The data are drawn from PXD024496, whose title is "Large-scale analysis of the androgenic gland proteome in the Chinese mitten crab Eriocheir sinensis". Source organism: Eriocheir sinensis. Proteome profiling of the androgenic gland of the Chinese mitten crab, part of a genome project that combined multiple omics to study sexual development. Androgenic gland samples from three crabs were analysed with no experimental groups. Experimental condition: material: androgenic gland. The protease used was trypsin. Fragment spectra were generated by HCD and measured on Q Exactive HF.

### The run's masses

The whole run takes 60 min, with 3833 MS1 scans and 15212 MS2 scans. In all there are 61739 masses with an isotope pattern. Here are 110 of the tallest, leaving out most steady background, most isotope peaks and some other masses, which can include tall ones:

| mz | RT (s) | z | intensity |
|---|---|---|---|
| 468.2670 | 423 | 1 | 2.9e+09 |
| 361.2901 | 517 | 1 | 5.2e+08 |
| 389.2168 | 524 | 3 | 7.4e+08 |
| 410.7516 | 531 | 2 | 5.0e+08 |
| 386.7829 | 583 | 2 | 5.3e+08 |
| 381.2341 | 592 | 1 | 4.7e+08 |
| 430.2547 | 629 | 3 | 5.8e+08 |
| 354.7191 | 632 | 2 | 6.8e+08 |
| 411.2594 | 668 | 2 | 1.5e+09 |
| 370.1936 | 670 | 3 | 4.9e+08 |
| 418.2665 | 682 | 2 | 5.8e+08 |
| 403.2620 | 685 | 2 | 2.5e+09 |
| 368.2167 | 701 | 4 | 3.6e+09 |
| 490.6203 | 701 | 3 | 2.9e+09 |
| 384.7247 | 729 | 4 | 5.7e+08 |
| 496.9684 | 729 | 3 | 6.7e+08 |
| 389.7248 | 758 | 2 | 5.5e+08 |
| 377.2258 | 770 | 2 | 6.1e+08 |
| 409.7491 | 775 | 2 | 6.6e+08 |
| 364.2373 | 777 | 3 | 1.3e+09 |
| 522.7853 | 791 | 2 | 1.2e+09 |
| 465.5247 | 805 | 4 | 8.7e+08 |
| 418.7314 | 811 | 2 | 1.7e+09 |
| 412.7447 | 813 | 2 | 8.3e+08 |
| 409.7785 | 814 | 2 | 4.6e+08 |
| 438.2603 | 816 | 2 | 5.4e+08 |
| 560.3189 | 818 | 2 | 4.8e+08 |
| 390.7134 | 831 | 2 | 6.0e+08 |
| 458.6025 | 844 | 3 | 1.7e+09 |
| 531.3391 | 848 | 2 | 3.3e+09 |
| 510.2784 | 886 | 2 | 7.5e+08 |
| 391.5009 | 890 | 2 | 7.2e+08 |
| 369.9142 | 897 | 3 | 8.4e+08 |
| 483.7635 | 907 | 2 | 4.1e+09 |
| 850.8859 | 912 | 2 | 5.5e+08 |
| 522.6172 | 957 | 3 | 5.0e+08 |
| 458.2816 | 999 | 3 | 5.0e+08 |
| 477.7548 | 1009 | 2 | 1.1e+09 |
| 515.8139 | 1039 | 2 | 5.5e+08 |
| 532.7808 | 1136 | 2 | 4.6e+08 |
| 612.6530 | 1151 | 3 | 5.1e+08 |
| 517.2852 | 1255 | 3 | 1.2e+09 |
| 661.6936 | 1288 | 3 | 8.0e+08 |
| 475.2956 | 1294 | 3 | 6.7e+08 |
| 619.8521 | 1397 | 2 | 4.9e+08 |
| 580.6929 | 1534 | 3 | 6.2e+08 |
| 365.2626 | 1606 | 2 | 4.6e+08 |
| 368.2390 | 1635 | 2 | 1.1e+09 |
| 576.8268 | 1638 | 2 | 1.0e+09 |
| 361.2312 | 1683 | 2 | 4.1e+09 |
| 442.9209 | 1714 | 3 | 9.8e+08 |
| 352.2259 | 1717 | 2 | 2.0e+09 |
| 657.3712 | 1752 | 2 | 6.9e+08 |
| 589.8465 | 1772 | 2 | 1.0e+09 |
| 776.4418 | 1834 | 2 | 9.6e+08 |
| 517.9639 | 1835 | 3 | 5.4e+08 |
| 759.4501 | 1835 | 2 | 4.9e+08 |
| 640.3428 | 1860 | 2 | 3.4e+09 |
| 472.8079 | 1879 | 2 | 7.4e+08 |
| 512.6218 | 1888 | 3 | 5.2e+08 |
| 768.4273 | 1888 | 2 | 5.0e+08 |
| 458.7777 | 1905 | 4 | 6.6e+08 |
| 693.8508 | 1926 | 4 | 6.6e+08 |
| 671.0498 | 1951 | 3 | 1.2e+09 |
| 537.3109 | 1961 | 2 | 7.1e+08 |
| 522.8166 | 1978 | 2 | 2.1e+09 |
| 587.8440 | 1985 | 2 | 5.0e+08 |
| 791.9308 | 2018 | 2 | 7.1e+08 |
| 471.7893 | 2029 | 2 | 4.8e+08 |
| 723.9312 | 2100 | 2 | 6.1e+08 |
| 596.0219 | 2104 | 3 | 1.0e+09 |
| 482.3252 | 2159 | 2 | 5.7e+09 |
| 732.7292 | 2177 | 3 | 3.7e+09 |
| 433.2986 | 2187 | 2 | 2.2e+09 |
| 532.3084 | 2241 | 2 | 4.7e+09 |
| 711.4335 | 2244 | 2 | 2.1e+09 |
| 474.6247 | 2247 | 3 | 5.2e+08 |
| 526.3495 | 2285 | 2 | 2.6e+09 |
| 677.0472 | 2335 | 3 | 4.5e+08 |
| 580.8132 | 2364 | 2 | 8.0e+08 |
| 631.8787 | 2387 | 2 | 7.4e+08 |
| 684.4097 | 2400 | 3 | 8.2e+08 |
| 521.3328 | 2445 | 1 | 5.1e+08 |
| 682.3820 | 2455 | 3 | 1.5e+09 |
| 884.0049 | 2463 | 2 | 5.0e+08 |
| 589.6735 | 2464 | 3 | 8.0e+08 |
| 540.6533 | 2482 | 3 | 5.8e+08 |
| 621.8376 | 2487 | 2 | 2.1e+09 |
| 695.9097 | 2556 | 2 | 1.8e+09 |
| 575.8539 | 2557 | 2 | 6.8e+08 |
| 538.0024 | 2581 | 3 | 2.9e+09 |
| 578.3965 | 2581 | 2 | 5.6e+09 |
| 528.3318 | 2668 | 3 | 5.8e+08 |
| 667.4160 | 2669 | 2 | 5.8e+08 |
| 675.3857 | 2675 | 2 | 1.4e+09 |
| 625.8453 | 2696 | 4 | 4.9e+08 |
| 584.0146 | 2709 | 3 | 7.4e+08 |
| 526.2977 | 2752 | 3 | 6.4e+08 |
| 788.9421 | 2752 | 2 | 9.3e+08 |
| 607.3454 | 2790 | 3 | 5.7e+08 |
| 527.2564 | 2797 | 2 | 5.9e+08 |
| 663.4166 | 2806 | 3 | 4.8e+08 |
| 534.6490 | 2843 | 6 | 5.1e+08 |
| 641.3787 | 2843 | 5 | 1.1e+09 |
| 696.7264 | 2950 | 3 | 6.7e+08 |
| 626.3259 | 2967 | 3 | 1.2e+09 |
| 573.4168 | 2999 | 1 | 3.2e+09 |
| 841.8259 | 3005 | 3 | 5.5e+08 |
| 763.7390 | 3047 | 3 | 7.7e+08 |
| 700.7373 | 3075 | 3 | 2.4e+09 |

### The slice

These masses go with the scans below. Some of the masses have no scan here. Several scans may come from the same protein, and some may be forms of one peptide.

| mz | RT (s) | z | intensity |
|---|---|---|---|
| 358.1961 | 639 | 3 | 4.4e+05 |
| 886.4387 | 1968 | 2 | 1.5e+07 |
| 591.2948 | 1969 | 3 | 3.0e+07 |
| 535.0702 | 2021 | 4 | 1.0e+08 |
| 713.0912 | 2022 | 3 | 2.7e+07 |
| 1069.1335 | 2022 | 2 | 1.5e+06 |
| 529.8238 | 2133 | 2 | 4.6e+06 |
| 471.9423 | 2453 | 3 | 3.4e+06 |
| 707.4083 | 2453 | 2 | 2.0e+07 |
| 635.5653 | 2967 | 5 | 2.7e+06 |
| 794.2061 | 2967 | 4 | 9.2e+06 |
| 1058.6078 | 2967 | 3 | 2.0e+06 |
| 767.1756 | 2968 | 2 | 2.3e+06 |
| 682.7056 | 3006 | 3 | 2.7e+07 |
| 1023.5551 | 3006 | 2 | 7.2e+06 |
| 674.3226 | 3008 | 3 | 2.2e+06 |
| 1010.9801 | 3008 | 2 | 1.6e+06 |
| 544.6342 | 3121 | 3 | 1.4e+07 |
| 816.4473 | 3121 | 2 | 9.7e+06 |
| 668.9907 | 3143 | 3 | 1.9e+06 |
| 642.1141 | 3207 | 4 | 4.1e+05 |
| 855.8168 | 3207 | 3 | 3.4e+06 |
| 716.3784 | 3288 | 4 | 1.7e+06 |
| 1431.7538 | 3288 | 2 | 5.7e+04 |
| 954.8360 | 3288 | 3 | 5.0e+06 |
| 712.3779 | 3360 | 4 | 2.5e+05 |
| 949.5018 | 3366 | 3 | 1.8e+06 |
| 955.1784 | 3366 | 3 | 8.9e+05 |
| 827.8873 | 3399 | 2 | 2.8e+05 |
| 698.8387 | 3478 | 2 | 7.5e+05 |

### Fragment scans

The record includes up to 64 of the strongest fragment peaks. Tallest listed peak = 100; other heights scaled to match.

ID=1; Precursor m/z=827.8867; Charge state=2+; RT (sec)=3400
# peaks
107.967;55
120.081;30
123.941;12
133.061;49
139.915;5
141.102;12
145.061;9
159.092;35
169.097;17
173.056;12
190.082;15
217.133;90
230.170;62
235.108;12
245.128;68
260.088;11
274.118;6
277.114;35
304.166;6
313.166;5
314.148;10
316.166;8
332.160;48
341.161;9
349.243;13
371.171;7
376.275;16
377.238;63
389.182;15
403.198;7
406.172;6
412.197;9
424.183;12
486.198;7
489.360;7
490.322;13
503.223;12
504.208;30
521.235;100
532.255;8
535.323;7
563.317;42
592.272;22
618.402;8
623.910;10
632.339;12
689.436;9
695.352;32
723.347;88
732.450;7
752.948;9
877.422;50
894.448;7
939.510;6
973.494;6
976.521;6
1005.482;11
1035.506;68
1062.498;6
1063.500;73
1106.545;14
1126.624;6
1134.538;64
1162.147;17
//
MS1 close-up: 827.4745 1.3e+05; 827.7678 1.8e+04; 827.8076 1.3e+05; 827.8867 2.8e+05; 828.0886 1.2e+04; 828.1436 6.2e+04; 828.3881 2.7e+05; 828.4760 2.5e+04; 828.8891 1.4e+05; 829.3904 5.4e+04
ID: (tmt)-FWC(cam)PGWAPFSGN
Estimated probability: 0.99
Other candidates: -
From: Anti-lipopolysaccharide factor 3 (ALF-3, H6TCF4, Eriocheir sinensis)
Ion assignments: 521.235 y5, 217.133 internal PF-CO, 723.347 b3, 1063.500 b6, 245.128 internal PF, 1035.506 a6, 1134.538 b7, 377.238 b1, 230.170 tag ion, 877.422 b5, 133.061 y1, 332.160 internal PFS, 563.317 b2, 277.114 y3, 159.092 immonium W, 695.352 a3, 120.081 immonium F, 504.208 y5-NH3, 592.272 y6, 169.097 internal AP, 190.082 y2, 389.182 internal PFSG, 1106.545 a7, 349.243 a1, 424.183 y4, 141.102 internal AP-CO, 173.056 y2-NH3, 235.108 internal FS, 503.223 y5-H2O, 260.088 y3-NH3, 314.148 internal PFS-H2O, 145.061 internal SG, 412.197 internal PGWA, 341.161 internal PGW, 316.166 internal APF, 535.323 a2, 403.198 internal APFS, 406.172 y4-H2O

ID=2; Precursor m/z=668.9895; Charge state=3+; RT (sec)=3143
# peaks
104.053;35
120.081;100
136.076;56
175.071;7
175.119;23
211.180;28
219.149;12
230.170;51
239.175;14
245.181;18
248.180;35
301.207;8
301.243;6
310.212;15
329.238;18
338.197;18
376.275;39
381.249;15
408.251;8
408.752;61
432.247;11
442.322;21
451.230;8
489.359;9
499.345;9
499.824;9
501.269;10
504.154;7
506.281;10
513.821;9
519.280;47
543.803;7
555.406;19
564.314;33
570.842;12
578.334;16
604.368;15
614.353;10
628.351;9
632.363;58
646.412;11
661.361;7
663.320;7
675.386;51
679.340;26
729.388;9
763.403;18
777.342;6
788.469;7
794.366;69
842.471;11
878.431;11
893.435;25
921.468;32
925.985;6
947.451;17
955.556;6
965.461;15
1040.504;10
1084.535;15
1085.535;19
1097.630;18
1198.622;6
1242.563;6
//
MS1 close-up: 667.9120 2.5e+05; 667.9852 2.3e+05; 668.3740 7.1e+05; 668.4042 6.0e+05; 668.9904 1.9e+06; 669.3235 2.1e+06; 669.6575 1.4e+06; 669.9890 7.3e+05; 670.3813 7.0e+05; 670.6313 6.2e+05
ID: (tmt)-AMSIMN(deam)SFVN(deam)DIFER
Estimated probability: 0.99
Other candidates: -
From: Histone H2B (A0A0N7G737, Eriocheir sinensis)
Ion assignments: 120.081 immonium F, 794.366 y6, 632.363 b4, 230.170 tag ion, 519.280 b3, 104.053 immonium M, 564.314 y4, 679.340 y5, 893.435 y7, 175.119 y1, 763.403 b5, 947.451 b7-H2O, 604.368 a4, 965.461 b7, 432.247 b2, 878.431 b6, 614.353 b4-H2O, 501.269 b3-H2O, 1040.504 y8, 301.207 b1, 451.230 y3, 663.320 parent-NH3^3, 1242.563 y10, 777.342 y6-NH3

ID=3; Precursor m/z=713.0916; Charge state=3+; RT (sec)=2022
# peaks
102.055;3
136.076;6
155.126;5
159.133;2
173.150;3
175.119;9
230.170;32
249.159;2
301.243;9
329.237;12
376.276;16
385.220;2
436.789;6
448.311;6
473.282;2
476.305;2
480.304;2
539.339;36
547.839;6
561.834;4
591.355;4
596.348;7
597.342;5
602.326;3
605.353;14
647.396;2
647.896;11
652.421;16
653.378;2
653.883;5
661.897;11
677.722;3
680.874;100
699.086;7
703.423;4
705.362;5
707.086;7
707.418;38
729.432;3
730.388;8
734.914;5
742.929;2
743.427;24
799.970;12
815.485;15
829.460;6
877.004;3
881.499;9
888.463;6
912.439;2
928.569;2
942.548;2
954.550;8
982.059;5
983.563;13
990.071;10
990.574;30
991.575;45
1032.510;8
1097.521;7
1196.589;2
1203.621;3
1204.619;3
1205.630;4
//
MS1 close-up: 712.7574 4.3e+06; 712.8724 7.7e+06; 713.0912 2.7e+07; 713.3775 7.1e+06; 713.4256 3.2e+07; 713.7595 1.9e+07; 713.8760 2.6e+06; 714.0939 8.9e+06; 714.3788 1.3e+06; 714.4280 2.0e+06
ID: (tmt)-RK(tmt)ESYSIYIYK(tmt)
Estimated probability: 0.99
Other candidates: -
From: Histone H2B (A0A0N7G737, Eriocheir sinensis)
Ion assignments: 707.418 parent-NH3^3, 539.339 y2, 230.170 tag ion, 743.427 b8^2, 652.421 y3, 376.276 y1, 815.485 y4, 605.353 b6^2, 799.970 b9^2, 661.897 b7^2, 881.499 b10^2, 596.348 b6-H2O^2, 707.086 parent-H2O^3, 136.076 immonium Y, 436.789 b3^2, 734.914 b8-NH3^2, 561.834 b5^2, 102.055 immonium E, 928.569 y5, 653.378 b7-NH3^2, 480.304 b4^2

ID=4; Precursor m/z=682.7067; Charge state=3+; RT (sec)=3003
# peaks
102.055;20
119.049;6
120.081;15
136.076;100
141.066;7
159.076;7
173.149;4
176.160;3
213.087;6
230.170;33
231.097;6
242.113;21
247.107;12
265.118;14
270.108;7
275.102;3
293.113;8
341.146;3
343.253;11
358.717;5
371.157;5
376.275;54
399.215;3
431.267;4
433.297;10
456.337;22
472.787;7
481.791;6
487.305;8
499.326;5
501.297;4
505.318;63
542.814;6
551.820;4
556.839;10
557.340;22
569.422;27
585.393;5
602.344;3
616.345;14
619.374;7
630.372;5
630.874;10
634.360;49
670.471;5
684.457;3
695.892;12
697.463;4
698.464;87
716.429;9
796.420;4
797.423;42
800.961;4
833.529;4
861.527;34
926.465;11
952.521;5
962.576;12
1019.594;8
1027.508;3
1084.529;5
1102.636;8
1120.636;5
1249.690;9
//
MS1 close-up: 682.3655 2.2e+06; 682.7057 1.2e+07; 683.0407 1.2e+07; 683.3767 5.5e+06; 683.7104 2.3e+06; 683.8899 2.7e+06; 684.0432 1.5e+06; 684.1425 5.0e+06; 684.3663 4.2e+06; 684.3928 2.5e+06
ID: (tmt)-LLLEYTGTEYEEK(tmt)
Estimated probability: 0.99
Other candidates: -
From: Glutathione S-transferase (GST, A0A4D7AVC7, Eriocheir sinensis)
Ion assignments: 136.076 immonium Y, 698.464 b4, 505.318 y2, 376.275 y1, 634.360 y3, 797.423 y4, 861.527 b5, 230.170 tag ion, 569.422 b3, 456.337 b2, 102.055 immonium E, 265.118 internal YT, 616.345 y3-H2O, 962.576 b6, 247.107 internal YT-H2O, 343.253 b1, 926.465 y5, 1249.690 b9, 1019.594 b7, 293.113 internal EY, 487.305 y2-H2O, 1102.636 b8-H2O, 159.076 internal TG, 141.066 internal TG-H2O, 231.097 internal TE, 213.087 internal TE-H2O, 670.471 a4, 1084.529 y7, 1120.636 b8, 833.529 a5, 275.102 internal EY-H2O, 1027.508 y6, 399.215 y4^2

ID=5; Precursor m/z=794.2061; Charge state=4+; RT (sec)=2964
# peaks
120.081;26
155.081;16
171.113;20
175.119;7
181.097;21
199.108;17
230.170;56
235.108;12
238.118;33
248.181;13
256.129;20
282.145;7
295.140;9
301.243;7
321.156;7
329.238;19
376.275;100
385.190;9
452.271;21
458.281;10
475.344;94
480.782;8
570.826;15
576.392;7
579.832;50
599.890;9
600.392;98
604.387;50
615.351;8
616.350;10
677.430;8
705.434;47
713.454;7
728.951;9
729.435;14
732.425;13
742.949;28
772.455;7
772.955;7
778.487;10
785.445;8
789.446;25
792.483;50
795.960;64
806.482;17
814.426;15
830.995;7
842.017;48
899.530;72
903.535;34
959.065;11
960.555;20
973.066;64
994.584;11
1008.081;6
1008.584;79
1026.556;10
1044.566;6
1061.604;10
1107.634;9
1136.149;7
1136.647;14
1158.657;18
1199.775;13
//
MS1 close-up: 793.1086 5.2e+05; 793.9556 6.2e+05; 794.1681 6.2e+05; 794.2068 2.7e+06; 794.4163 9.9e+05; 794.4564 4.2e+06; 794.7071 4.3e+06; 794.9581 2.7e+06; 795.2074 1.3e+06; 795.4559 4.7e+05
ID: (tmt)-VETGILK(tmt)PGMVVN(deam)FAPTGPTTEVK(tmt)
Estimated probability: 0.98
Other candidates: -
From: Elongation factor 1-alpha (A0A2D1N515, Eriocheir sinensis)
Ion assignments: 376.275 y1, 600.392 b7^2, 475.344 y2, 1008.584 b15^2, 899.530 b13^2, 973.066 b14^2, 230.170 tag ion, 604.387 y3, 792.483 b11^2, 579.832 y9^2, 842.017 b12^2, 705.434 y4, 903.535 y6, 238.118 internal PTG-H2O, 742.949 b10^2, 120.081 immonium F, 452.271 y6^2, 181.097 internal PT-H2O, 256.129 internal PTG, 171.113 internal GI, 960.555 y7, 329.238 b1, 1158.657 y9, 806.482 y5, 199.108 internal PT, 155.081 internal PG, 570.826 y9-H2O^2, 729.435 b5, 1136.647 b18^2+i, 1199.775 b7, 458.281 b2, 1061.604 y8, 616.350 b4, 385.190 internal PGMV, 1107.634 b17^2, 615.351 y10^2, 480.782 y7^2, 677.430 b9^2, 301.243 a1, 1136.149 b18^2

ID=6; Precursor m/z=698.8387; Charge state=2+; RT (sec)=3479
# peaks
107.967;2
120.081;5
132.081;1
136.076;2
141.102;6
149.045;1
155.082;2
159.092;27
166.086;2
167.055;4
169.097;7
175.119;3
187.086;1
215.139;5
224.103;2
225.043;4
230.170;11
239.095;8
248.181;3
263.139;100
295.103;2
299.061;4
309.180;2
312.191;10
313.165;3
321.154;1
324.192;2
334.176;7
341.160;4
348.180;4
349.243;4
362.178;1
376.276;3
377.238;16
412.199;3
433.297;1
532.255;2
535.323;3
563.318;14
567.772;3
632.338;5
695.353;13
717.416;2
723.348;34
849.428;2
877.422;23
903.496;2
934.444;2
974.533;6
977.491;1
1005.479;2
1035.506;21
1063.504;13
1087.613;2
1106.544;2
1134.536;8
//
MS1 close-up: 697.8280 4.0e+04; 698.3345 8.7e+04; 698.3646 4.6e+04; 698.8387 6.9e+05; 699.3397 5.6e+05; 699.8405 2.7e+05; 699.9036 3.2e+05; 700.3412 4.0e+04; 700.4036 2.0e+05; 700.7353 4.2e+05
Against scan 1, this peptide measures about 258.10 Da lighter. Recurring here: that scan's b1, b2, b3, b5, b6 and b7. Moved by the same mass: that scan's y4 to 166.086 (y1 here), y5 to 263.139 (y2 here), y6 to 334.176 (y3 here).
ID: (tmt)-FWC(cam)PGWAPF
Estimated probability: 0.99
Other candidates: -
From: Anti-lipopolysaccharide factor 3 (ALF-3, H6TCF4, Eriocheir sinensis)
Ion assignments: 263.139 y2, 723.348 b3, 159.092 immonium W, 877.422 b5, 1035.506 a6, 377.238 b1, 563.318 b2, 1063.504 b6, 695.353 a3, 230.170 tag ion, 1134.536 b7, 334.176 y3, 169.097 internal AP, 141.102 internal AP-CO, 120.081 immonium F, 341.160 internal PGW, 349.243 a1, 412.199 internal PGWA, 535.323 a2, 155.082 internal PG, 166.086 y1, 1106.544 a7, 849.428 a5

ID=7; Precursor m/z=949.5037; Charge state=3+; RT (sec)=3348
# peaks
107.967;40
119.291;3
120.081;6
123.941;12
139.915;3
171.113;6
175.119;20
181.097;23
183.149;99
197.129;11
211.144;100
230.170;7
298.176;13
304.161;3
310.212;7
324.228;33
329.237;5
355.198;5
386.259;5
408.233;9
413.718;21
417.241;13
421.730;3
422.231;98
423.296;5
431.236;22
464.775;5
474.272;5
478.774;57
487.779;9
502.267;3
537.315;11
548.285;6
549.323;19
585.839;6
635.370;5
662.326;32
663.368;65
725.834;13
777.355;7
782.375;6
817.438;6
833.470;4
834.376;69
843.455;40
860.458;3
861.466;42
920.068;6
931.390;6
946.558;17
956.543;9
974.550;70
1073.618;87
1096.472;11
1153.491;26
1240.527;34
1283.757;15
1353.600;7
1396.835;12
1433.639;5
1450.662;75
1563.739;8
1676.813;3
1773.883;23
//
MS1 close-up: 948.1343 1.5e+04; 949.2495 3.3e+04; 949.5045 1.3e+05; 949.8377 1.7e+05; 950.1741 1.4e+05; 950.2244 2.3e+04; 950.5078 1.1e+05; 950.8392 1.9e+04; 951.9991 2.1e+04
ID: (tmt)-VGYNPTIVPILPISGFN(deam)GDNMLER
Estimated probability: 0.95
Other candidates: -
From: Elongation factor 1-alpha (A0A2D1N515, Eriocheir sinensis)
Ion assignments: 211.144 internal PI, 183.149 internal PI-CO, 1073.618 b8, 1450.662 y13, 974.550 b7, 834.376 y7, 663.368 b4, 861.466 b6, 843.455 b6-H2O, 1240.527 y11, 324.228 internal PIL, 662.326 y5, 1153.491 y10, 1773.883 y16, 175.119 y1, 549.323 b3, 946.558 a7, 1283.757 b10, 417.241 y3, 298.176 internal PIS, 725.834 y13^2, 1396.835 b11, 197.129 internal VP, 1096.472 y9, 956.543 b7-H2O, 1563.739 y14, 230.170 tag ion, 1353.600 y12, 777.355 y6, 310.212 internal IVP, 120.081 immonium F, 931.390 y8-H2O, 782.375 y14^2, 548.285 y4, 1433.639 y13-NH3, 386.259 b2, 635.370 a4, 355.198 internal PISG, 329.237 b1, 423.296 internal IVPI, 833.470 a6, 304.161 y2, 502.267 internal PISGF

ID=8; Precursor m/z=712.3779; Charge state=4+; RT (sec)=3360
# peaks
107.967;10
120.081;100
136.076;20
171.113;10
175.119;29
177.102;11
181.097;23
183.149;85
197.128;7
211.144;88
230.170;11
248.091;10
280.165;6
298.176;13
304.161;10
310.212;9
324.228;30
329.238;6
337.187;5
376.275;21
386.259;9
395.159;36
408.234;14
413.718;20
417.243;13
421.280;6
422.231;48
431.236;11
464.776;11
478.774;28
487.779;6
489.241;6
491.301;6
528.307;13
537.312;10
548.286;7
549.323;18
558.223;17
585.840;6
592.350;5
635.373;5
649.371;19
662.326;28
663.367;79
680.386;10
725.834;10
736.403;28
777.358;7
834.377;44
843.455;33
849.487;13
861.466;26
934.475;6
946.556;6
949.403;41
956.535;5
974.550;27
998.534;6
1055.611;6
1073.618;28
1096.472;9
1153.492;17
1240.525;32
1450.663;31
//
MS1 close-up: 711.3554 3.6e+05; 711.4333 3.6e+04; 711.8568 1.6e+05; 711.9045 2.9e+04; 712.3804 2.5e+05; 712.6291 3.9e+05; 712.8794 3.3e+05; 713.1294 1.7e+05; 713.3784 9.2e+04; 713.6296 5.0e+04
Same neutral mass as scan 7, in a different charge state and at about the same time. The peaks in common include scan 7's y5, y6, y7, y9, y10, y11, y13 and y13^2.
ID: (tmt)-VGYNPTIVPILPISGFN(deam)GDNMLER
Estimated probability: 0.99
Other candidates: -
From: Elongation factor 1-alpha (A0A2D1N515, Eriocheir sinensis)
Ion assignments: 120.081 immonium F, 211.144 internal PI, 183.149 internal PI-CO, 663.367 b4, 834.377 y7, 949.403 y8, 843.455 b6-H2O, 1240.525 y11, 1450.663 y13, 324.228 internal PIL, 175.119 y1, 662.326 y5, 1073.618 b8, 974.550 b7, 861.466 b6, 136.076 immonium Y, 549.323 b3, 1153.492 y10, 417.243 y3, 298.176 internal PIS, 230.170 tag ion, 304.161 y2, 725.834 y13^2, 386.259 b2, 1096.472 y9, 310.212 internal IVP, 777.358 y6, 197.128 internal VP, 548.286 y4, 946.556 a7, 280.165 internal PIS-H2O, 1055.611 b8-H2O, 421.280 internal PILP, 329.238 b1, 956.535 b7-H2O, 635.373 a4

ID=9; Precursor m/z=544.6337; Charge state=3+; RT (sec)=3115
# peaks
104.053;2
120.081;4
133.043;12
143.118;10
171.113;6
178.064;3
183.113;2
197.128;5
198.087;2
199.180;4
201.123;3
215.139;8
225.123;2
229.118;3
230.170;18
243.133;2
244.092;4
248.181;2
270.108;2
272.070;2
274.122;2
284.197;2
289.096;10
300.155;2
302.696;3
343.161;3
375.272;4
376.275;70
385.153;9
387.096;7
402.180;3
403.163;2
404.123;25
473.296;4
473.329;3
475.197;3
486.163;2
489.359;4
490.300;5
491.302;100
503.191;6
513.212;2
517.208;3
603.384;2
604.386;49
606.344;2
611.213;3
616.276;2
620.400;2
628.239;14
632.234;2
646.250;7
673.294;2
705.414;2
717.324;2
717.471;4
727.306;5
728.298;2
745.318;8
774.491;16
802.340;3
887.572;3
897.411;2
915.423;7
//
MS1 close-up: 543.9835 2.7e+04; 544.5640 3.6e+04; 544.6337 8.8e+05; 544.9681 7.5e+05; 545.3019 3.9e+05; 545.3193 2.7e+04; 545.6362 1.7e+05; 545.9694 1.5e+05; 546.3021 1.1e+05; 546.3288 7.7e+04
ID: EIC(cam)QDVLGLLDK(tmt)
Estimated probability: 0.99
Other candidates: -
From: 14-3-3 protein zeta (K7P5U0, Eriocheir sinensis)
Ion assignments: 491.302 y2, 376.275 y1, 604.386 y3, 404.123 internal C(cam)QD, 230.170 tag ion, 774.491 y5, 628.239 b5-H2O, 133.043 immonium C(cam), 289.096 internal C(cam)Q, 143.118 internal LG-CO, 385.153 b3-H2O, 745.318 b6, 215.139 a2, 646.250 b5, 915.423 b8, 503.191 internal C(cam)QDV, 171.113 internal LG, 727.306 b6-H2O, 473.296 y2-H2O, 717.471 y4, 244.092 internal QD, 229.118 internal LD, 201.123 internal LD-CO, 302.696 y3^2, 343.161 internal QDV, 402.180 internal IC(cam)Q, 887.572 y6, 517.208 internal IC(cam)QD, 225.123 b2-H2O, 284.197 internal LGL, 274.122 internal IC(cam), 897.411 b8-H2O, 513.212 b4-H2O, 717.324 a6, 243.133 b2, 403.163 b3, 728.298 b6-NH3

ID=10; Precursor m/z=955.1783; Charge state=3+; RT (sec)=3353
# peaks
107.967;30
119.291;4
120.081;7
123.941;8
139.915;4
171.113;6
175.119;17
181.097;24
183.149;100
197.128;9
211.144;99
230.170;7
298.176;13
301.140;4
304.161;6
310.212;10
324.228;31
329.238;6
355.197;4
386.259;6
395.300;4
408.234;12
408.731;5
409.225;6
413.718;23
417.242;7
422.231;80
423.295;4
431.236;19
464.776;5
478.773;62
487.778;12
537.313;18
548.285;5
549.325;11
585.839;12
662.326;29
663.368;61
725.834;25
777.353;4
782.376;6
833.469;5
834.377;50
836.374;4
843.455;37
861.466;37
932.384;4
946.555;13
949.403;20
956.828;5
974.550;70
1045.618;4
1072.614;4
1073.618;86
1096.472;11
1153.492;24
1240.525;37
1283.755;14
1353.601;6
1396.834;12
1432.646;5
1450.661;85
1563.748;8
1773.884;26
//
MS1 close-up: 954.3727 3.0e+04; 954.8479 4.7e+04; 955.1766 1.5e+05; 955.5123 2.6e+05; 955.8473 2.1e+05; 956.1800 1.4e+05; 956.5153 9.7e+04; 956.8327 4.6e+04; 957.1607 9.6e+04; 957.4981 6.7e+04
ID: (tmt)-VGYNPTIVPILP(ox)ISGFNGDNMLER picked at isotope +2
Estimated probability: 0.99
Other candidates: -
From: Elongation factor 1-alpha (A0A2D1N515, Eriocheir sinensis)
Ion assignments: 1073.618 b8, 974.550 b7, 663.368 b4, 834.377 y7, 861.466 b6, 843.455 b6-H2O, 324.228 internal PIL, 662.326 y5, 175.119 y1, 1283.755 b10, 946.555 a7, 1396.834 b11, 549.325 b3, 310.212 internal IVP, 417.242 y3, 120.081 immonium F, 230.170 tag ion, 386.259 b2, 304.161 y2, 329.238 b1, 833.469 a6, 548.285 y4, 1045.618 a8, 777.353 y6, 423.295 internal IVPI

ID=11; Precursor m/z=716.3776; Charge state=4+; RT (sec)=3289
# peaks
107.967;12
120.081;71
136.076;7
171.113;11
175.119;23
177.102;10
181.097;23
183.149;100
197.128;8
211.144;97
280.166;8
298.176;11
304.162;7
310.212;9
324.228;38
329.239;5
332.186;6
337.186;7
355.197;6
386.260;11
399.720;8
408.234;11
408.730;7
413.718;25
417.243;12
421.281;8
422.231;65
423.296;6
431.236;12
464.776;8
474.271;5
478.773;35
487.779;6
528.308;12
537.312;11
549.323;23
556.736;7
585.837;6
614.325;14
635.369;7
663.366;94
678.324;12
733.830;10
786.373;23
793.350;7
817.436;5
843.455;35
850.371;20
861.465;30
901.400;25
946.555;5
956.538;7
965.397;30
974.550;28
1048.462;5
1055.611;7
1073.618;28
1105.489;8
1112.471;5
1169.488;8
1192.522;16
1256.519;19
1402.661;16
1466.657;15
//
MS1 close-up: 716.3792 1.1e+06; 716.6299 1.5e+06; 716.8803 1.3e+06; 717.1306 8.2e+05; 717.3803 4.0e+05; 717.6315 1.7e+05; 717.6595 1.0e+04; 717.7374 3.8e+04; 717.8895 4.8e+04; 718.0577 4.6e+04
Relative to scan 7, this peptide measures about 15.99 Da heavier. The peaks in common include that scan's b3, b4, b6, b7, b8, y1, y2 and y3. Moved by the same mass: that scan's y5 to 678.324, y6 to 793.350, y7 to 850.371, y9 to 1112.471, y10 to 1169.488.
ID: (tmt)-VGYNPTIVPILPISGFN(deam)GDNM(ox)LER
Estimated probability: 0.99
Other candidates: -
From: Elongation factor 1-alpha (A0A2D1N515, Eriocheir sinensis)
Ion assignments: 183.149 internal PI-CO, 211.144 internal PI, 663.366 b4, 120.081 immonium F, 324.228 internal PIL, 843.455 b6-H2O, 861.465 b6, 965.397 y8, 1073.618 b8, 974.550 b7, 901.400 y8-CH4SO, 786.373 y7-CH4SO, 549.323 b3, 175.119 y1, 850.371 y7, 1256.519 y11, 1402.661 y13-CH4SO, 1192.522 y11-CH4SO, 1466.657 y13, 614.325 y5-CH4SO, 678.324 y5, 417.243 y3, 298.176 internal PIS, 386.260 b2, 733.830 y13^2, 310.212 internal IVP, 280.166 internal PIS-H2O, 421.281 internal PILP, 1169.488 y10, 1105.489 y10-CH4SO, 197.128 internal VP, 556.736 y9^2, 793.350 y6, 304.162 y2, 635.369 a4, 136.076 immonium Y, 1055.611 b8-H2O, 956.538 b7-H2O, 423.296 internal IVPI, 355.197 internal PISG, 1048.462 y9-CH4SO, 329.239 b1, 946.555 a7, 1112.471 y9

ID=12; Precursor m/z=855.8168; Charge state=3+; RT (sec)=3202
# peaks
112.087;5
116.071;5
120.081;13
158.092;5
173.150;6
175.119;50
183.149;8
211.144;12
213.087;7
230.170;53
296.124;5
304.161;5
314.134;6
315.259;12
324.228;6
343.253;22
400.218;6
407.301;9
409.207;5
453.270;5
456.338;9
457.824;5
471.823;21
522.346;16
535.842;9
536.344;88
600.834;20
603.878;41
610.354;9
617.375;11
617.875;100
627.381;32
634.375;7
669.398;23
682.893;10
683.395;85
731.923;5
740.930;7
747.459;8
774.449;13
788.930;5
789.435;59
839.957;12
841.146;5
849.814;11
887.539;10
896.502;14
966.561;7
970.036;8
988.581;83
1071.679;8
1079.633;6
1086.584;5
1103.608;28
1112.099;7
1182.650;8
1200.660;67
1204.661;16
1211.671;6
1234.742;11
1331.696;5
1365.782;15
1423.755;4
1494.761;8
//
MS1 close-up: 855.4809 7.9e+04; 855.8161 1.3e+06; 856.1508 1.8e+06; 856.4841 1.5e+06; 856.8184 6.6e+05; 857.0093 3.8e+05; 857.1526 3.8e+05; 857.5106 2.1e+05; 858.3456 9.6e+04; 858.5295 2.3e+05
ID: (tmt)-ILK(tmt)EEYMPN(deam)TLFPLLER
Estimated probability: 0.99
Other candidates: -
From: glutathione transferase (PGDS, I6LWU2, Eriocheir sinensis)
Ion assignments: 617.875 b6^2, 536.344 b5^2, 683.395 b7^2, 988.581 y8, 1200.660 y10, 789.435 b9^2, 230.170 tag ion, 175.119 y1, 627.381 y5, 1103.608 y9, 343.253 b1, 471.823 b4^2, 600.834 y10^2, 1365.782 b7, 896.502 b11^2, 774.449 y6, 120.081 immonium F, 839.957 b10^2, 315.259 a1, 211.144 internal PL, 1234.742 b6, 849.814 parent-H2O^3, 887.539 y7, 456.338 b2, 407.301 b3^2, 610.354 y5-NH3, 970.036 b12^2, 1494.761 y12, 183.149 internal PL-CO, 1071.679 b5, 1182.650 y10-H2O, 213.087 internal PN(deam), 1112.099 y16^2, 400.218 y3-NH3, 324.228 internal PLL, 314.134 internal PN(deam)T, 304.161 y2, 731.923 b8^2, 158.092 y1-NH3, 453.270 internal PLLE, 1331.696 y11, 112.087 immonium R-NH3, 296.124 internal PN(deam)T-H2O, 1086.584 y9-NH3

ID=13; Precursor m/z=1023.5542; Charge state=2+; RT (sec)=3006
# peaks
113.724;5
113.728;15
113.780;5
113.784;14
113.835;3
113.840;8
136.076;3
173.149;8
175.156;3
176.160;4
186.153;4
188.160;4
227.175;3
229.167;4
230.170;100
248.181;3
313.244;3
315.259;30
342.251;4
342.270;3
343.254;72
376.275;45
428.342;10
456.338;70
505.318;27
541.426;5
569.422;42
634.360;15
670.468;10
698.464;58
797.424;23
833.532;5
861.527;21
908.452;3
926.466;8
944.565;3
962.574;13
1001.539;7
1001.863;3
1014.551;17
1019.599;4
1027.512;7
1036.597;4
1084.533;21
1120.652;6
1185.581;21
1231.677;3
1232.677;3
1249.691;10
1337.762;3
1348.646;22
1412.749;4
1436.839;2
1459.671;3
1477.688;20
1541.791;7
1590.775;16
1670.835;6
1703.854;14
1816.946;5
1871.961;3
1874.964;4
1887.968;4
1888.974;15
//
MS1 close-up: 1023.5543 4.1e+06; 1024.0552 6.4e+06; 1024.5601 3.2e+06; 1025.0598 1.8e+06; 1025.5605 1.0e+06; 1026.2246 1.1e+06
Same neutral mass as scan 4, in a different charge state and at about the same time. Recurring here: scan 4's b9, y1, y2, y3, y4, y5, y6 and y7.
ID: (tmt)-LLLEYTGTEYEEK(tmt)
Estimated probability: 0.99
Other candidates: -
From: Glutathione S-transferase (GST, A0A4D7AVC7, Eriocheir sinensis)
Ion assignments: 230.170 tag ion, 343.254 b1, 456.338 b2, 698.464 b4, 376.275 y1, 569.422 b3, 315.259 a1, 505.318 y2, 797.424 y4, 1348.646 y9, 861.527 b5, 1185.581 y8, 1084.533 y7, 1477.688 y10, 1014.551 parent-H2O^2, 1590.775 y11, 634.360 y3, 1703.854 y12, 962.574 b6, 428.342 a2, 670.468 a4, 1249.691 b9, 926.466 y5, 1027.512 y6, 1541.791 b11, 1670.835 b12, 1120.652 b8, 833.532 a5, 541.426 a3, 1412.749 b10, 1019.599 b7, 1459.671 y10-H2O, 227.175 internal LL, 944.565 b6-H2O, 1232.677 b9-H2O+i, 908.452 y5-H2O, 136.076 immonium Y, 1231.677 b9-H2O

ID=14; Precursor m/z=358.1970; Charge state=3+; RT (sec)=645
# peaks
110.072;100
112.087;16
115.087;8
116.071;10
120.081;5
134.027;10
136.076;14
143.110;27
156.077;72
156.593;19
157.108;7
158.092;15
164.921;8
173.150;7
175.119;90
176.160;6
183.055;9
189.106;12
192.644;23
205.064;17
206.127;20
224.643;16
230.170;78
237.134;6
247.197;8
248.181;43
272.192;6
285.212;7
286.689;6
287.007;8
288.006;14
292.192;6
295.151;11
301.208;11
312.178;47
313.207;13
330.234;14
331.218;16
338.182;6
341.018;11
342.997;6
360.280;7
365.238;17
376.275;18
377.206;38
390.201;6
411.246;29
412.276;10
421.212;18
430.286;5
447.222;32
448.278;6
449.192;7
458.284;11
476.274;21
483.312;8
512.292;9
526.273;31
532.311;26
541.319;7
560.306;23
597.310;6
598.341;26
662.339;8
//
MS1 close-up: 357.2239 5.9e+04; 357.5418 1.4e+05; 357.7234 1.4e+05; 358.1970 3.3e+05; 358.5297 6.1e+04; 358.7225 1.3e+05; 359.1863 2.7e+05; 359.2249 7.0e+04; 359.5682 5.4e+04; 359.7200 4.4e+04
ID: (tmt)-M(ox)VADVHR
Estimated probability: 0.99
Other candidates: -
From: Fructose-1,6-bisphosphatase isozyme 2 (A0A140CZC6, Eriocheir sinensis)
Ion assignments: 110.072 immonium H, 175.119 y1, 230.170 tag ion, 312.178 y2, 377.206 b1, 526.273 y4, 411.246 y3, 598.341 b4-CH4SO, 476.274 b2, 206.127 y3^2, 156.593 y2^2, 112.087 immonium R-NH3, 158.092 y1-NH3, 295.151 y2-NH3, 412.276 b2-CH4SO, 662.339 b4, 483.312 b3-CH4SO, 157.108 y1-H2O, 597.310 y5, 448.278 a2

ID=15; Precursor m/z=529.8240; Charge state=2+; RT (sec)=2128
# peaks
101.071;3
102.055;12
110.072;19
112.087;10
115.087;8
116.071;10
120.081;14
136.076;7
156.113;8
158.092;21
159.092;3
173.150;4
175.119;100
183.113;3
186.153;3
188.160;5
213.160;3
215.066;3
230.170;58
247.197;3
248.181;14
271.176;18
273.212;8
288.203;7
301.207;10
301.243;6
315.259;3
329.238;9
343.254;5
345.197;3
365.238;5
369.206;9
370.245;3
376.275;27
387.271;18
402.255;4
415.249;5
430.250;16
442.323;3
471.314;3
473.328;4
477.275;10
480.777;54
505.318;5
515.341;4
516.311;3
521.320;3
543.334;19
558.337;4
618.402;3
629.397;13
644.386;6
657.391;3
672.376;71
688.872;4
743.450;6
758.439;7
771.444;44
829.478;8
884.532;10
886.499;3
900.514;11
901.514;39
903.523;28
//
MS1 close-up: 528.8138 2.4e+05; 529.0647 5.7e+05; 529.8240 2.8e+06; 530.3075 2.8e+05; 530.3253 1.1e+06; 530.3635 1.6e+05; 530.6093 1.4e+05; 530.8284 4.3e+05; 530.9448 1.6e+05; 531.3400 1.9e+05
ID: (tmt)-AELEVLR
Estimated probability: 0.99
Other candidates: -
From: Xaa-Pro dipeptidase (XPD, A0A6G9W693, Eriocheir sinensis)
Ion assignments: 175.119 y1, 672.376 b4, 230.170 tag ion, 771.444 b5, 158.092 y1-NH3, 543.334 b3, 387.271 y3, 271.176 y2-NH3, 430.250 b2, 629.397 y5, 102.055 immonium E, 112.087 immonium R-NH3, 884.532 b6, 301.207 b1, 273.212 a1, 758.439 y6, 288.203 y2, 743.450 a5, 515.341 a3, 402.255 a2, 370.245 y3-NH3, 516.311 y4, 213.160 internal VL

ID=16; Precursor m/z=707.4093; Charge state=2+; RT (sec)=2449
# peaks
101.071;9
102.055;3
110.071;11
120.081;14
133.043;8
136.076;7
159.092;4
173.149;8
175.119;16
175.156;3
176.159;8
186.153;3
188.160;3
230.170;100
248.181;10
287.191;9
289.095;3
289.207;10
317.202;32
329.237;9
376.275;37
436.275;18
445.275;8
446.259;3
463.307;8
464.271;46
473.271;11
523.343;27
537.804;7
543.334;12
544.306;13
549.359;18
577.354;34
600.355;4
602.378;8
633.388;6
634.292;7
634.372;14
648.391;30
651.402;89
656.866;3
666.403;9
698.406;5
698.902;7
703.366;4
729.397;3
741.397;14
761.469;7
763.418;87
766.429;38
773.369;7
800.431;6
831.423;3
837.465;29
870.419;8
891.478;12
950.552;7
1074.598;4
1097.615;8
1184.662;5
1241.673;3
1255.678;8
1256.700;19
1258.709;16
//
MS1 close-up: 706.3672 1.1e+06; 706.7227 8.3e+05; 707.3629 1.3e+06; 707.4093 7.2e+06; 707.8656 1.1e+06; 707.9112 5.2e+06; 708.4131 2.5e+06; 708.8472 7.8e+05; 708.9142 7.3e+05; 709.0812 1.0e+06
ID: (tmt)-SFIAN(deam)QFK(tmt)
Estimated probability: 0.99
Other candidates: -
From: Sarcoplasmic calcium-binding protein variant c (SCPc, A0A0B5JJZ2, Eriocheir sinensis)
Ion assignments: 230.170 tag ion, 651.402 y3, 763.418 b5, 464.271 b2, 766.429 y4, 376.275 y1, 577.354 b3, 317.202 b1, 648.391 b4, 837.465 y5, 523.343 y2, 549.359 a3, 436.275 a2, 634.372 y3-NH3, 120.081 immonium F, 891.478 b6, 289.207 a1, 101.071 immonium Q, 1097.615 y7, 698.902 parent-NH3^2, 950.552 y6, 633.388 y3-H2O, 698.406 parent-H2O^2, 446.259 b2-H2O

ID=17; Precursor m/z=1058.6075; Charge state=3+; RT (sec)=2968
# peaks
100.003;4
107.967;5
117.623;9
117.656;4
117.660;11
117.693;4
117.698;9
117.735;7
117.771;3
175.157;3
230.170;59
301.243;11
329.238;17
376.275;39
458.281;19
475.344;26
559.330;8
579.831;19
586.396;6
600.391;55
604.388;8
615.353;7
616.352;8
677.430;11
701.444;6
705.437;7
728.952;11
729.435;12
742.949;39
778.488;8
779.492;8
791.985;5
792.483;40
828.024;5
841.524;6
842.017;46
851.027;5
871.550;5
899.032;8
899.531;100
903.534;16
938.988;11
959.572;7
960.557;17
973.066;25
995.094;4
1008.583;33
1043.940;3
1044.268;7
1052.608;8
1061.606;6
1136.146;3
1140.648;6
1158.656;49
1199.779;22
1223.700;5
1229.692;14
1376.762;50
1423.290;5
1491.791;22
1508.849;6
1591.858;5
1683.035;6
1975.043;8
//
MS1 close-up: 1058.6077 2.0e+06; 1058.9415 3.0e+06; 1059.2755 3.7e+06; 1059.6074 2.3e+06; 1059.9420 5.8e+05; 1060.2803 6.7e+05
The same neutral mass as scan 5, in a different charge state and at about the same time. The peaks in common include that scan's y3, y4, y6, y7, y8, y9, y9^2 and y10^2.
ID: (tmt)-VETGILK(tmt)PGMVVN(deam)FAPTGPTTEVK(tmt)
Estimated probability: 0.99
Other candidates: -
From: Elongation factor 1-alpha (A0A2D1N515, Eriocheir sinensis)
Ion assignments: 899.531 b13^2, 230.170 tag ion, 600.391 b7^2, 1376.762 y11, 1158.656 y9, 842.017 b12^2, 792.483 b11^2, 742.949 b10^2, 376.275 y1, 1008.583 b15^2, 475.344 y2, 973.066 b14^2, 1491.791 y12, 1199.779 b7, 458.281 b2, 579.831 y9^2, 329.238 b1, 960.557 y7, 903.534 y6, 1229.692 y10, 729.435 b5, 301.243 a1, 677.430 b9^2, 1975.043 y17, 1052.608 parent-H2O^3, 616.352 b4, 604.388 y3, 559.330 b3, 615.353 y10^2, 705.437 y4, 1683.035 b12, 1061.606 y8, 701.444 a5, 1140.648 y9-H2O, 1423.290 y23^2, 1136.146 b18^2

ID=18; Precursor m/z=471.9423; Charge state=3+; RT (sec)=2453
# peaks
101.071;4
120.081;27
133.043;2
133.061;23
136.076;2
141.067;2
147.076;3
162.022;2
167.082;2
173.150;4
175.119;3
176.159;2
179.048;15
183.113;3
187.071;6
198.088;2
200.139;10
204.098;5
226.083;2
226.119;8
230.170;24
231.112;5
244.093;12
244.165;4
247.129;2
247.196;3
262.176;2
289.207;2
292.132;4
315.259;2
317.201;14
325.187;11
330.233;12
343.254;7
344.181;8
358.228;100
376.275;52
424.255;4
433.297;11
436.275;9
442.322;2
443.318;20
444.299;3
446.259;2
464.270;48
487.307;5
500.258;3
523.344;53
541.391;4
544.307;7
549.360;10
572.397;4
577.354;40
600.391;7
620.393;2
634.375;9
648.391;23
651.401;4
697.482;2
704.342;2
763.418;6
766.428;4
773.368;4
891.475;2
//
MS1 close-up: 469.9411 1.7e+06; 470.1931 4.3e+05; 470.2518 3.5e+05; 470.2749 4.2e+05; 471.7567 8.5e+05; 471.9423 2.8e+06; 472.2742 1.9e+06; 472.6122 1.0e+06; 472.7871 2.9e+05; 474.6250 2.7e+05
Same neutral mass as scan 16, in a different charge state and at about the same time. Shared peaks include scan 16's b3, b4, b5, b6, y1, y2, y3 and y4.
ID: (tmt)-SFIAN(deam)QFK(tmt)
Estimated probability: 0.99
Other candidates: -
From: Sarcoplasmic calcium-binding protein variant c (SCPc, A0A0B5JJZ2, Eriocheir sinensis)
Ion assignments: 523.344 y2, 376.275 y1, 464.270 b2, 577.354 b3, 120.081 immonium F, 230.170 tag ion, 648.391 b4, 317.201 b1, 244.093 internal N(deam)Q, 549.360 a3, 436.275 a2, 634.375 y3-NH3, 763.418 b5, 187.071 internal AN(deam), 651.401 y3, 766.428 y4, 101.071 immonium Q, 891.475 b6, 446.259 b2-H2O, 620.393 a4, 262.176 y2^2, 289.207 a1

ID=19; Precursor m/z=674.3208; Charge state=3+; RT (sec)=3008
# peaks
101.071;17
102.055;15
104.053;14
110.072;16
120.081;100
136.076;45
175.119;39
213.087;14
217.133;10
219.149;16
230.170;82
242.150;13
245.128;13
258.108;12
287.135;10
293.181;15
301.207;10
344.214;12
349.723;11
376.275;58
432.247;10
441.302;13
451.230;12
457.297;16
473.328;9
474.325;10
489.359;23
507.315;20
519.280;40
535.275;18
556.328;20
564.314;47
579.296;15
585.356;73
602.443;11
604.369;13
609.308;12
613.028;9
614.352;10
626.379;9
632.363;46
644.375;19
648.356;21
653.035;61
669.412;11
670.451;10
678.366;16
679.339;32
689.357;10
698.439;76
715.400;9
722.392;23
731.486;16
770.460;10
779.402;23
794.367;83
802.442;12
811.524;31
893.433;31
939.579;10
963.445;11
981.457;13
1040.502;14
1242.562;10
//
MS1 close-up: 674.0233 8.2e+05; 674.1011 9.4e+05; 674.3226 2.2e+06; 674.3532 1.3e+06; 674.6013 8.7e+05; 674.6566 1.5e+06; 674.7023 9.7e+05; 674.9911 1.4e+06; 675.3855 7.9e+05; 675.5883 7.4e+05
Compared with scan 2, the neutral mass is about 15.99 Da heavier. Recurring here: scan 2's y1, y3, y4, y5, y6, y7, y8 and y10. Shifted by that mass: that scan's b5 to 779.402, b7 to 981.457.
ID: (tmt)-AMSIM(ox)N(deam)SFVN(deam)DIFER
Estimated probability: 0.95
Other candidates: -
From: Histone H2B (A0A0N7G737, Eriocheir sinensis)
Ion assignments: 120.081 immonium F, 794.367 y6, 230.170 tag ion, 564.314 y4, 632.363 b4, 519.280 b3, 175.119 y1, 679.339 y5, 893.433 y7, 779.402 b5, 102.055 immonium E, 1040.502 y8, 104.053 immonium M, 981.457 b7, 604.369 a4, 451.230 y3, 963.445 b7-H2O, 1242.562 y10, 432.247 b2, 614.352 b4-H2O, 287.135 y2-NH3, 301.207 b1, 715.400 b5-CH4SO

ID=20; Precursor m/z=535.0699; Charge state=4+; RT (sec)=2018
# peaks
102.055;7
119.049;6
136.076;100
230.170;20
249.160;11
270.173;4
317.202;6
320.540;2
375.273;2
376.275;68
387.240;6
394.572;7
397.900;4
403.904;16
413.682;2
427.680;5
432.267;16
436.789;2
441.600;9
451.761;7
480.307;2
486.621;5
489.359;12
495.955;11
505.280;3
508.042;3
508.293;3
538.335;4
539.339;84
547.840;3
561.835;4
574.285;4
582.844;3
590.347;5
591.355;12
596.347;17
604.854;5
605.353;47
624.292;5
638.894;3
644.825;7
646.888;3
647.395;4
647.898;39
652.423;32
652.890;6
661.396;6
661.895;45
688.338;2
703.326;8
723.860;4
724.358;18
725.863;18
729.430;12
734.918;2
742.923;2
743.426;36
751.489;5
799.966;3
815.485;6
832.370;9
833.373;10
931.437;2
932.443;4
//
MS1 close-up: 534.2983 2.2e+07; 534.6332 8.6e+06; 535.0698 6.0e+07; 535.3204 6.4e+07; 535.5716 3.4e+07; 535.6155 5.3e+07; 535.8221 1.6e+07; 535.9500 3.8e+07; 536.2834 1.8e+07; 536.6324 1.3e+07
Same neutral mass as scan 3, in a different charge state and at about the same time. Recurring here: scan 3's b6^2, b7^2, b8^2, b9^2, y1, y2, y3 and y4.
ID: (tmt)-RK(tmt)ESYSIYIYK(tmt)
Estimated probability: 0.99
Other candidates: -
From: Histone H2B (A0A0N7G737, Eriocheir sinensis)
Ion assignments: 136.076 immonium Y, 539.339 y2, 376.275 y1, 605.353 b6^2, 661.895 b7^2, 743.426 b8^2, 652.423 y3, 230.170 tag ion, 596.347 b6-H2O^2, 403.904 b6^3, 495.955 b8^3, 441.600 b7^3, 102.055 immonium E, 652.890 b7-H2O^2, 815.485 y4, 561.835 b5^2, 270.173 y2^2, 799.966 b9^2, 734.918 b8-NH3^2, 320.540 b4^3, 480.307 b4^2, 436.789 b3^2

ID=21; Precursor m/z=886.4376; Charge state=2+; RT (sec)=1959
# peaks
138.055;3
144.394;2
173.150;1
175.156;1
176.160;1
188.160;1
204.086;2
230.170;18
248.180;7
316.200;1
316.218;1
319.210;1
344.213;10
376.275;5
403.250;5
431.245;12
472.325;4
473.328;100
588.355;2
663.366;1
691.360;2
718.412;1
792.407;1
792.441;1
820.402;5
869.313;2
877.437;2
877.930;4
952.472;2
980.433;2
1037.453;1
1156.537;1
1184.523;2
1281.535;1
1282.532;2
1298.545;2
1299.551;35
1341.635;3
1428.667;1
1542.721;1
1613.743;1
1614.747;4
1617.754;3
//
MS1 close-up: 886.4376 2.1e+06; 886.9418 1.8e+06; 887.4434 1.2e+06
ID: (tmt)-NSPYEC(cam)GFDPK(tmt)
Estimated probability: 0.99
Other candidates: -
From: NADH-ubiquinone oxidoreductase chain 3 (ND3, Q53E86, Eriocheir sinensis)
Ion assignments: 473.328 y2, 1299.551 b9, 230.170 tag ion, 431.245 b2, 344.213 b1, 403.250 a2, 820.402 b5, 376.275 y1, 877.930 parent-NH3^2, 1341.635 y9, 691.360 b4, 952.472 y6, 1282.532 b9-NH3, 1184.523 b8, 980.433 b6, 588.355 y3, 877.437 parent-H2O^2, 316.218 a1, 663.366 a4, 1037.453 b7, 792.441 y5, 1281.535 b9-H2O, 1428.667 y10, 792.407 a5

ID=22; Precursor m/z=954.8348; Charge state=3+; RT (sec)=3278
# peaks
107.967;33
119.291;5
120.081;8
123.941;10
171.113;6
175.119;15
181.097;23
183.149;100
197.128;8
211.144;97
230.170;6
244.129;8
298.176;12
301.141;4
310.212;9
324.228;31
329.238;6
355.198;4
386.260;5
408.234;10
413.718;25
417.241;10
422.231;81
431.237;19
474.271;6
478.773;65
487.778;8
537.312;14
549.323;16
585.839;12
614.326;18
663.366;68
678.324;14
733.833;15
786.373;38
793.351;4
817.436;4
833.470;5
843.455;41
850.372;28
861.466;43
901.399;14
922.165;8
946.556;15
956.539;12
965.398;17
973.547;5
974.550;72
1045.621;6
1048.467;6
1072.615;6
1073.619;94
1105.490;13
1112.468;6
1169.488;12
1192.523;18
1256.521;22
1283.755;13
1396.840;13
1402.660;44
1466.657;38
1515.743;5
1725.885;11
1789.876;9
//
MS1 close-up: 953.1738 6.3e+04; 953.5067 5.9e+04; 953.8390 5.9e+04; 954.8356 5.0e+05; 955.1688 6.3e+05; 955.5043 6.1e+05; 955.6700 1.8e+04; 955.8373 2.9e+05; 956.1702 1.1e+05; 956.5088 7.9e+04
The same neutral mass as scan 11, at another charge and at about the same time. The peaks in common include that scan's y6, y7, y8, y9, y10, y11, y13 and y13^2.
ID: (tmt)-VGYNPTIVPILPISGFN(deam)GDNM(ox)LER
Estimated probability: 0.99
Other candidates: -
From: Elongation factor 1-alpha (A0A2D1N515, Eriocheir sinensis)
Ion assignments: 183.149 internal PI-CO, 211.144 internal PI, 1073.619 b8, 974.550 b7, 663.366 b4, 1402.660 y13-CH4SO, 861.466 b6, 843.455 b6-H2O, 786.373 y7-CH4SO, 1466.657 y13, 324.228 internal PIL, 850.372 y7, 1256.521 y11, 614.326 y5-CH4SO, 1192.523 y11-CH4SO, 965.398 y8, 549.323 b3, 946.556 a7, 175.119 y1, 733.833 y13^2, 901.399 y8-CH4SO, 678.324 y5, 1283.755 b10, 1105.490 y10-CH4SO, 1396.840 b11, 1169.488 y10, 956.539 b7-H2O, 298.176 internal PIS, 1725.885 y16-CH4SO, 417.241 y3, 1789.876 y16, 310.212 internal IVP, 120.081 immonium F, 197.128 internal VP, 329.238 b1, 230.170 tag ion, 1045.621 a8, 1048.467 y9-CH4SO, 1112.468 y9, 386.260 b2, 833.470 a6, 1515.743 y14-CH4SO, 793.351 y6, 355.198 internal PISG

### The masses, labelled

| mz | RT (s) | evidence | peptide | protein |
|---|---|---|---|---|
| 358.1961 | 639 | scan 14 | (tmt)-M(ox)VADVHR | Fructose-1,6-bisphosphatase isozyme 2 (A0A140CZC6) |
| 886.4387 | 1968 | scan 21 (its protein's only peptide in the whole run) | (tmt)-NSPYEC(cam)GFDPK(tmt) | ND3 (rests on one peptide) |
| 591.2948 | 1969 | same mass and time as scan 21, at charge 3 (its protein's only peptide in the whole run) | (tmt)-NSPYEC(cam)GFDPK(tmt) | ND3 (rests on one peptide) |
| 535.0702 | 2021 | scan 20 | (tmt)-RK(tmt)ESYSIYIYK(tmt) | Histone H2B (A0A0N7G737) |
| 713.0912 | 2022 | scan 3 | (tmt)-RK(tmt)ESYSIYIYK(tmt) | Histone H2B (A0A0N7G737) |
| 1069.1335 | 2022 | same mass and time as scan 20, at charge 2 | (tmt)-RK(tmt)ESYSIYIYK(tmt) | Histone H2B (A0A0N7G737) |
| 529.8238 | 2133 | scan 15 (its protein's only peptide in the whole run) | (tmt)-AELEVLR | XPD (rests on one peptide) |
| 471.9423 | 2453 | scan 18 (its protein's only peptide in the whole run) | (tmt)-SFIAN(deam)QFK(tmt) | SCPc (rests on one peptide) |
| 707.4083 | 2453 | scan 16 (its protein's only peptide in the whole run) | (tmt)-SFIAN(deam)QFK(tmt) | SCPc (rests on one peptide) |
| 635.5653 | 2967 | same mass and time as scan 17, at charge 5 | (tmt)-VETGILK(tmt)PGMVVN(deam)FAPTGPTTEVK(tmt) | Elongation factor 1-alpha (A0A2D1N515) |
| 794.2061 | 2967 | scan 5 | (tmt)-VETGILK(tmt)PGMVVN(deam)FAPTGPTTEVK(tmt) | Elongation factor 1-alpha (A0A2D1N515) |
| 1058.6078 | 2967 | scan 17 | (tmt)-VETGILK(tmt)PGMVVN(deam)FAPTGPTTEVK(tmt) | Elongation factor 1-alpha (A0A2D1N515) |
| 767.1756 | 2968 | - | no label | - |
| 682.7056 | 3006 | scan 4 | (tmt)-LLLEYTGTEYEEK(tmt) | GST |
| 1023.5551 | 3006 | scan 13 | (tmt)-LLLEYTGTEYEEK(tmt) | GST |
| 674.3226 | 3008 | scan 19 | (tmt)-AMSIM(ox)N(deam)SFVN(deam)DIFER | Histone H2B (A0A0N7G737) |
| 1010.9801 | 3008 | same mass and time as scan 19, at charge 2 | (tmt)-AMSIM(ox)N(deam)SFVN(deam)DIFER | Histone H2B (A0A0N7G737) |
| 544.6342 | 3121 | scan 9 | EIC(cam)QDVLGLLDK(tmt) | 14-3-3 protein zeta (K7P5U0) |
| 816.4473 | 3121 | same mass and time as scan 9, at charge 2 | EIC(cam)QDVLGLLDK(tmt) | 14-3-3 protein zeta (K7P5U0) |
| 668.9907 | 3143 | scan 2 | (tmt)-AMSIMN(deam)SFVN(deam)DIFER | Histone H2B (A0A0N7G737) |
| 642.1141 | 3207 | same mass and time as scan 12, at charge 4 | (tmt)-ILK(tmt)EEYMPN(deam)TLFPLLER | PGDS |
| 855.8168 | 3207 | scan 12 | (tmt)-ILK(tmt)EEYMPN(deam)TLFPLLER | PGDS |
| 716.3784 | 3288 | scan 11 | (tmt)-VGYNPTIVPILPISGFN(deam)GDNM(ox)LER | Elongation factor 1-alpha (A0A2D1N515) |
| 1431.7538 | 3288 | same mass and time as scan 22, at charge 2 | (tmt)-VGYNPTIVPILPISGFN(deam)GDNM(ox)LER | Elongation factor 1-alpha (A0A2D1N515) |
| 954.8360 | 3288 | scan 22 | (tmt)-VGYNPTIVPILPISGFN(deam)GDNM(ox)LER | Elongation factor 1-alpha (A0A2D1N515) |
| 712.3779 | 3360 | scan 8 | (tmt)-VGYNPTIVPILPISGFN(deam)GDNMLER | Elongation factor 1-alpha (A0A2D1N515) |
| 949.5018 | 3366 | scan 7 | (tmt)-VGYNPTIVPILPISGFN(deam)GDNMLER | Elongation factor 1-alpha (A0A2D1N515) |
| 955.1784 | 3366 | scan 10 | (tmt)-VGYNPTIVPILP(ox)ISGFNGDNMLER picked at isotope +2 | Elongation factor 1-alpha (A0A2D1N515) |
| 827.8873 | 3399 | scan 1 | (tmt)-FWC(cam)PGWAPFSGN | ALF-3 |
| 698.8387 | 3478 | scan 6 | (tmt)-FWC(cam)PGWAPF | ALF-3 |

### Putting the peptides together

- Scans 1 and 6: 2 peptides of Anti-lipopolysaccharide factor 3 (ALF-3, H6TCF4, Eriocheir sinensis). These scans cover residues 74-85 of its 123 residues.
- Scans 2, 3, 19 and 20: 2 peptides of Histone H2B (A0A0N7G737, Eriocheir sinensis). These scans cover residues 31-41 and 56-70 of its 123 residues.
- Scans 5, 7, 8, 10, 11, 17 and 22: 2 peptides of Elongation factor 1-alpha (A0A2D1N515, Eriocheir sinensis). These scans cover residues 181-204 and 267-290 of its 461 residues.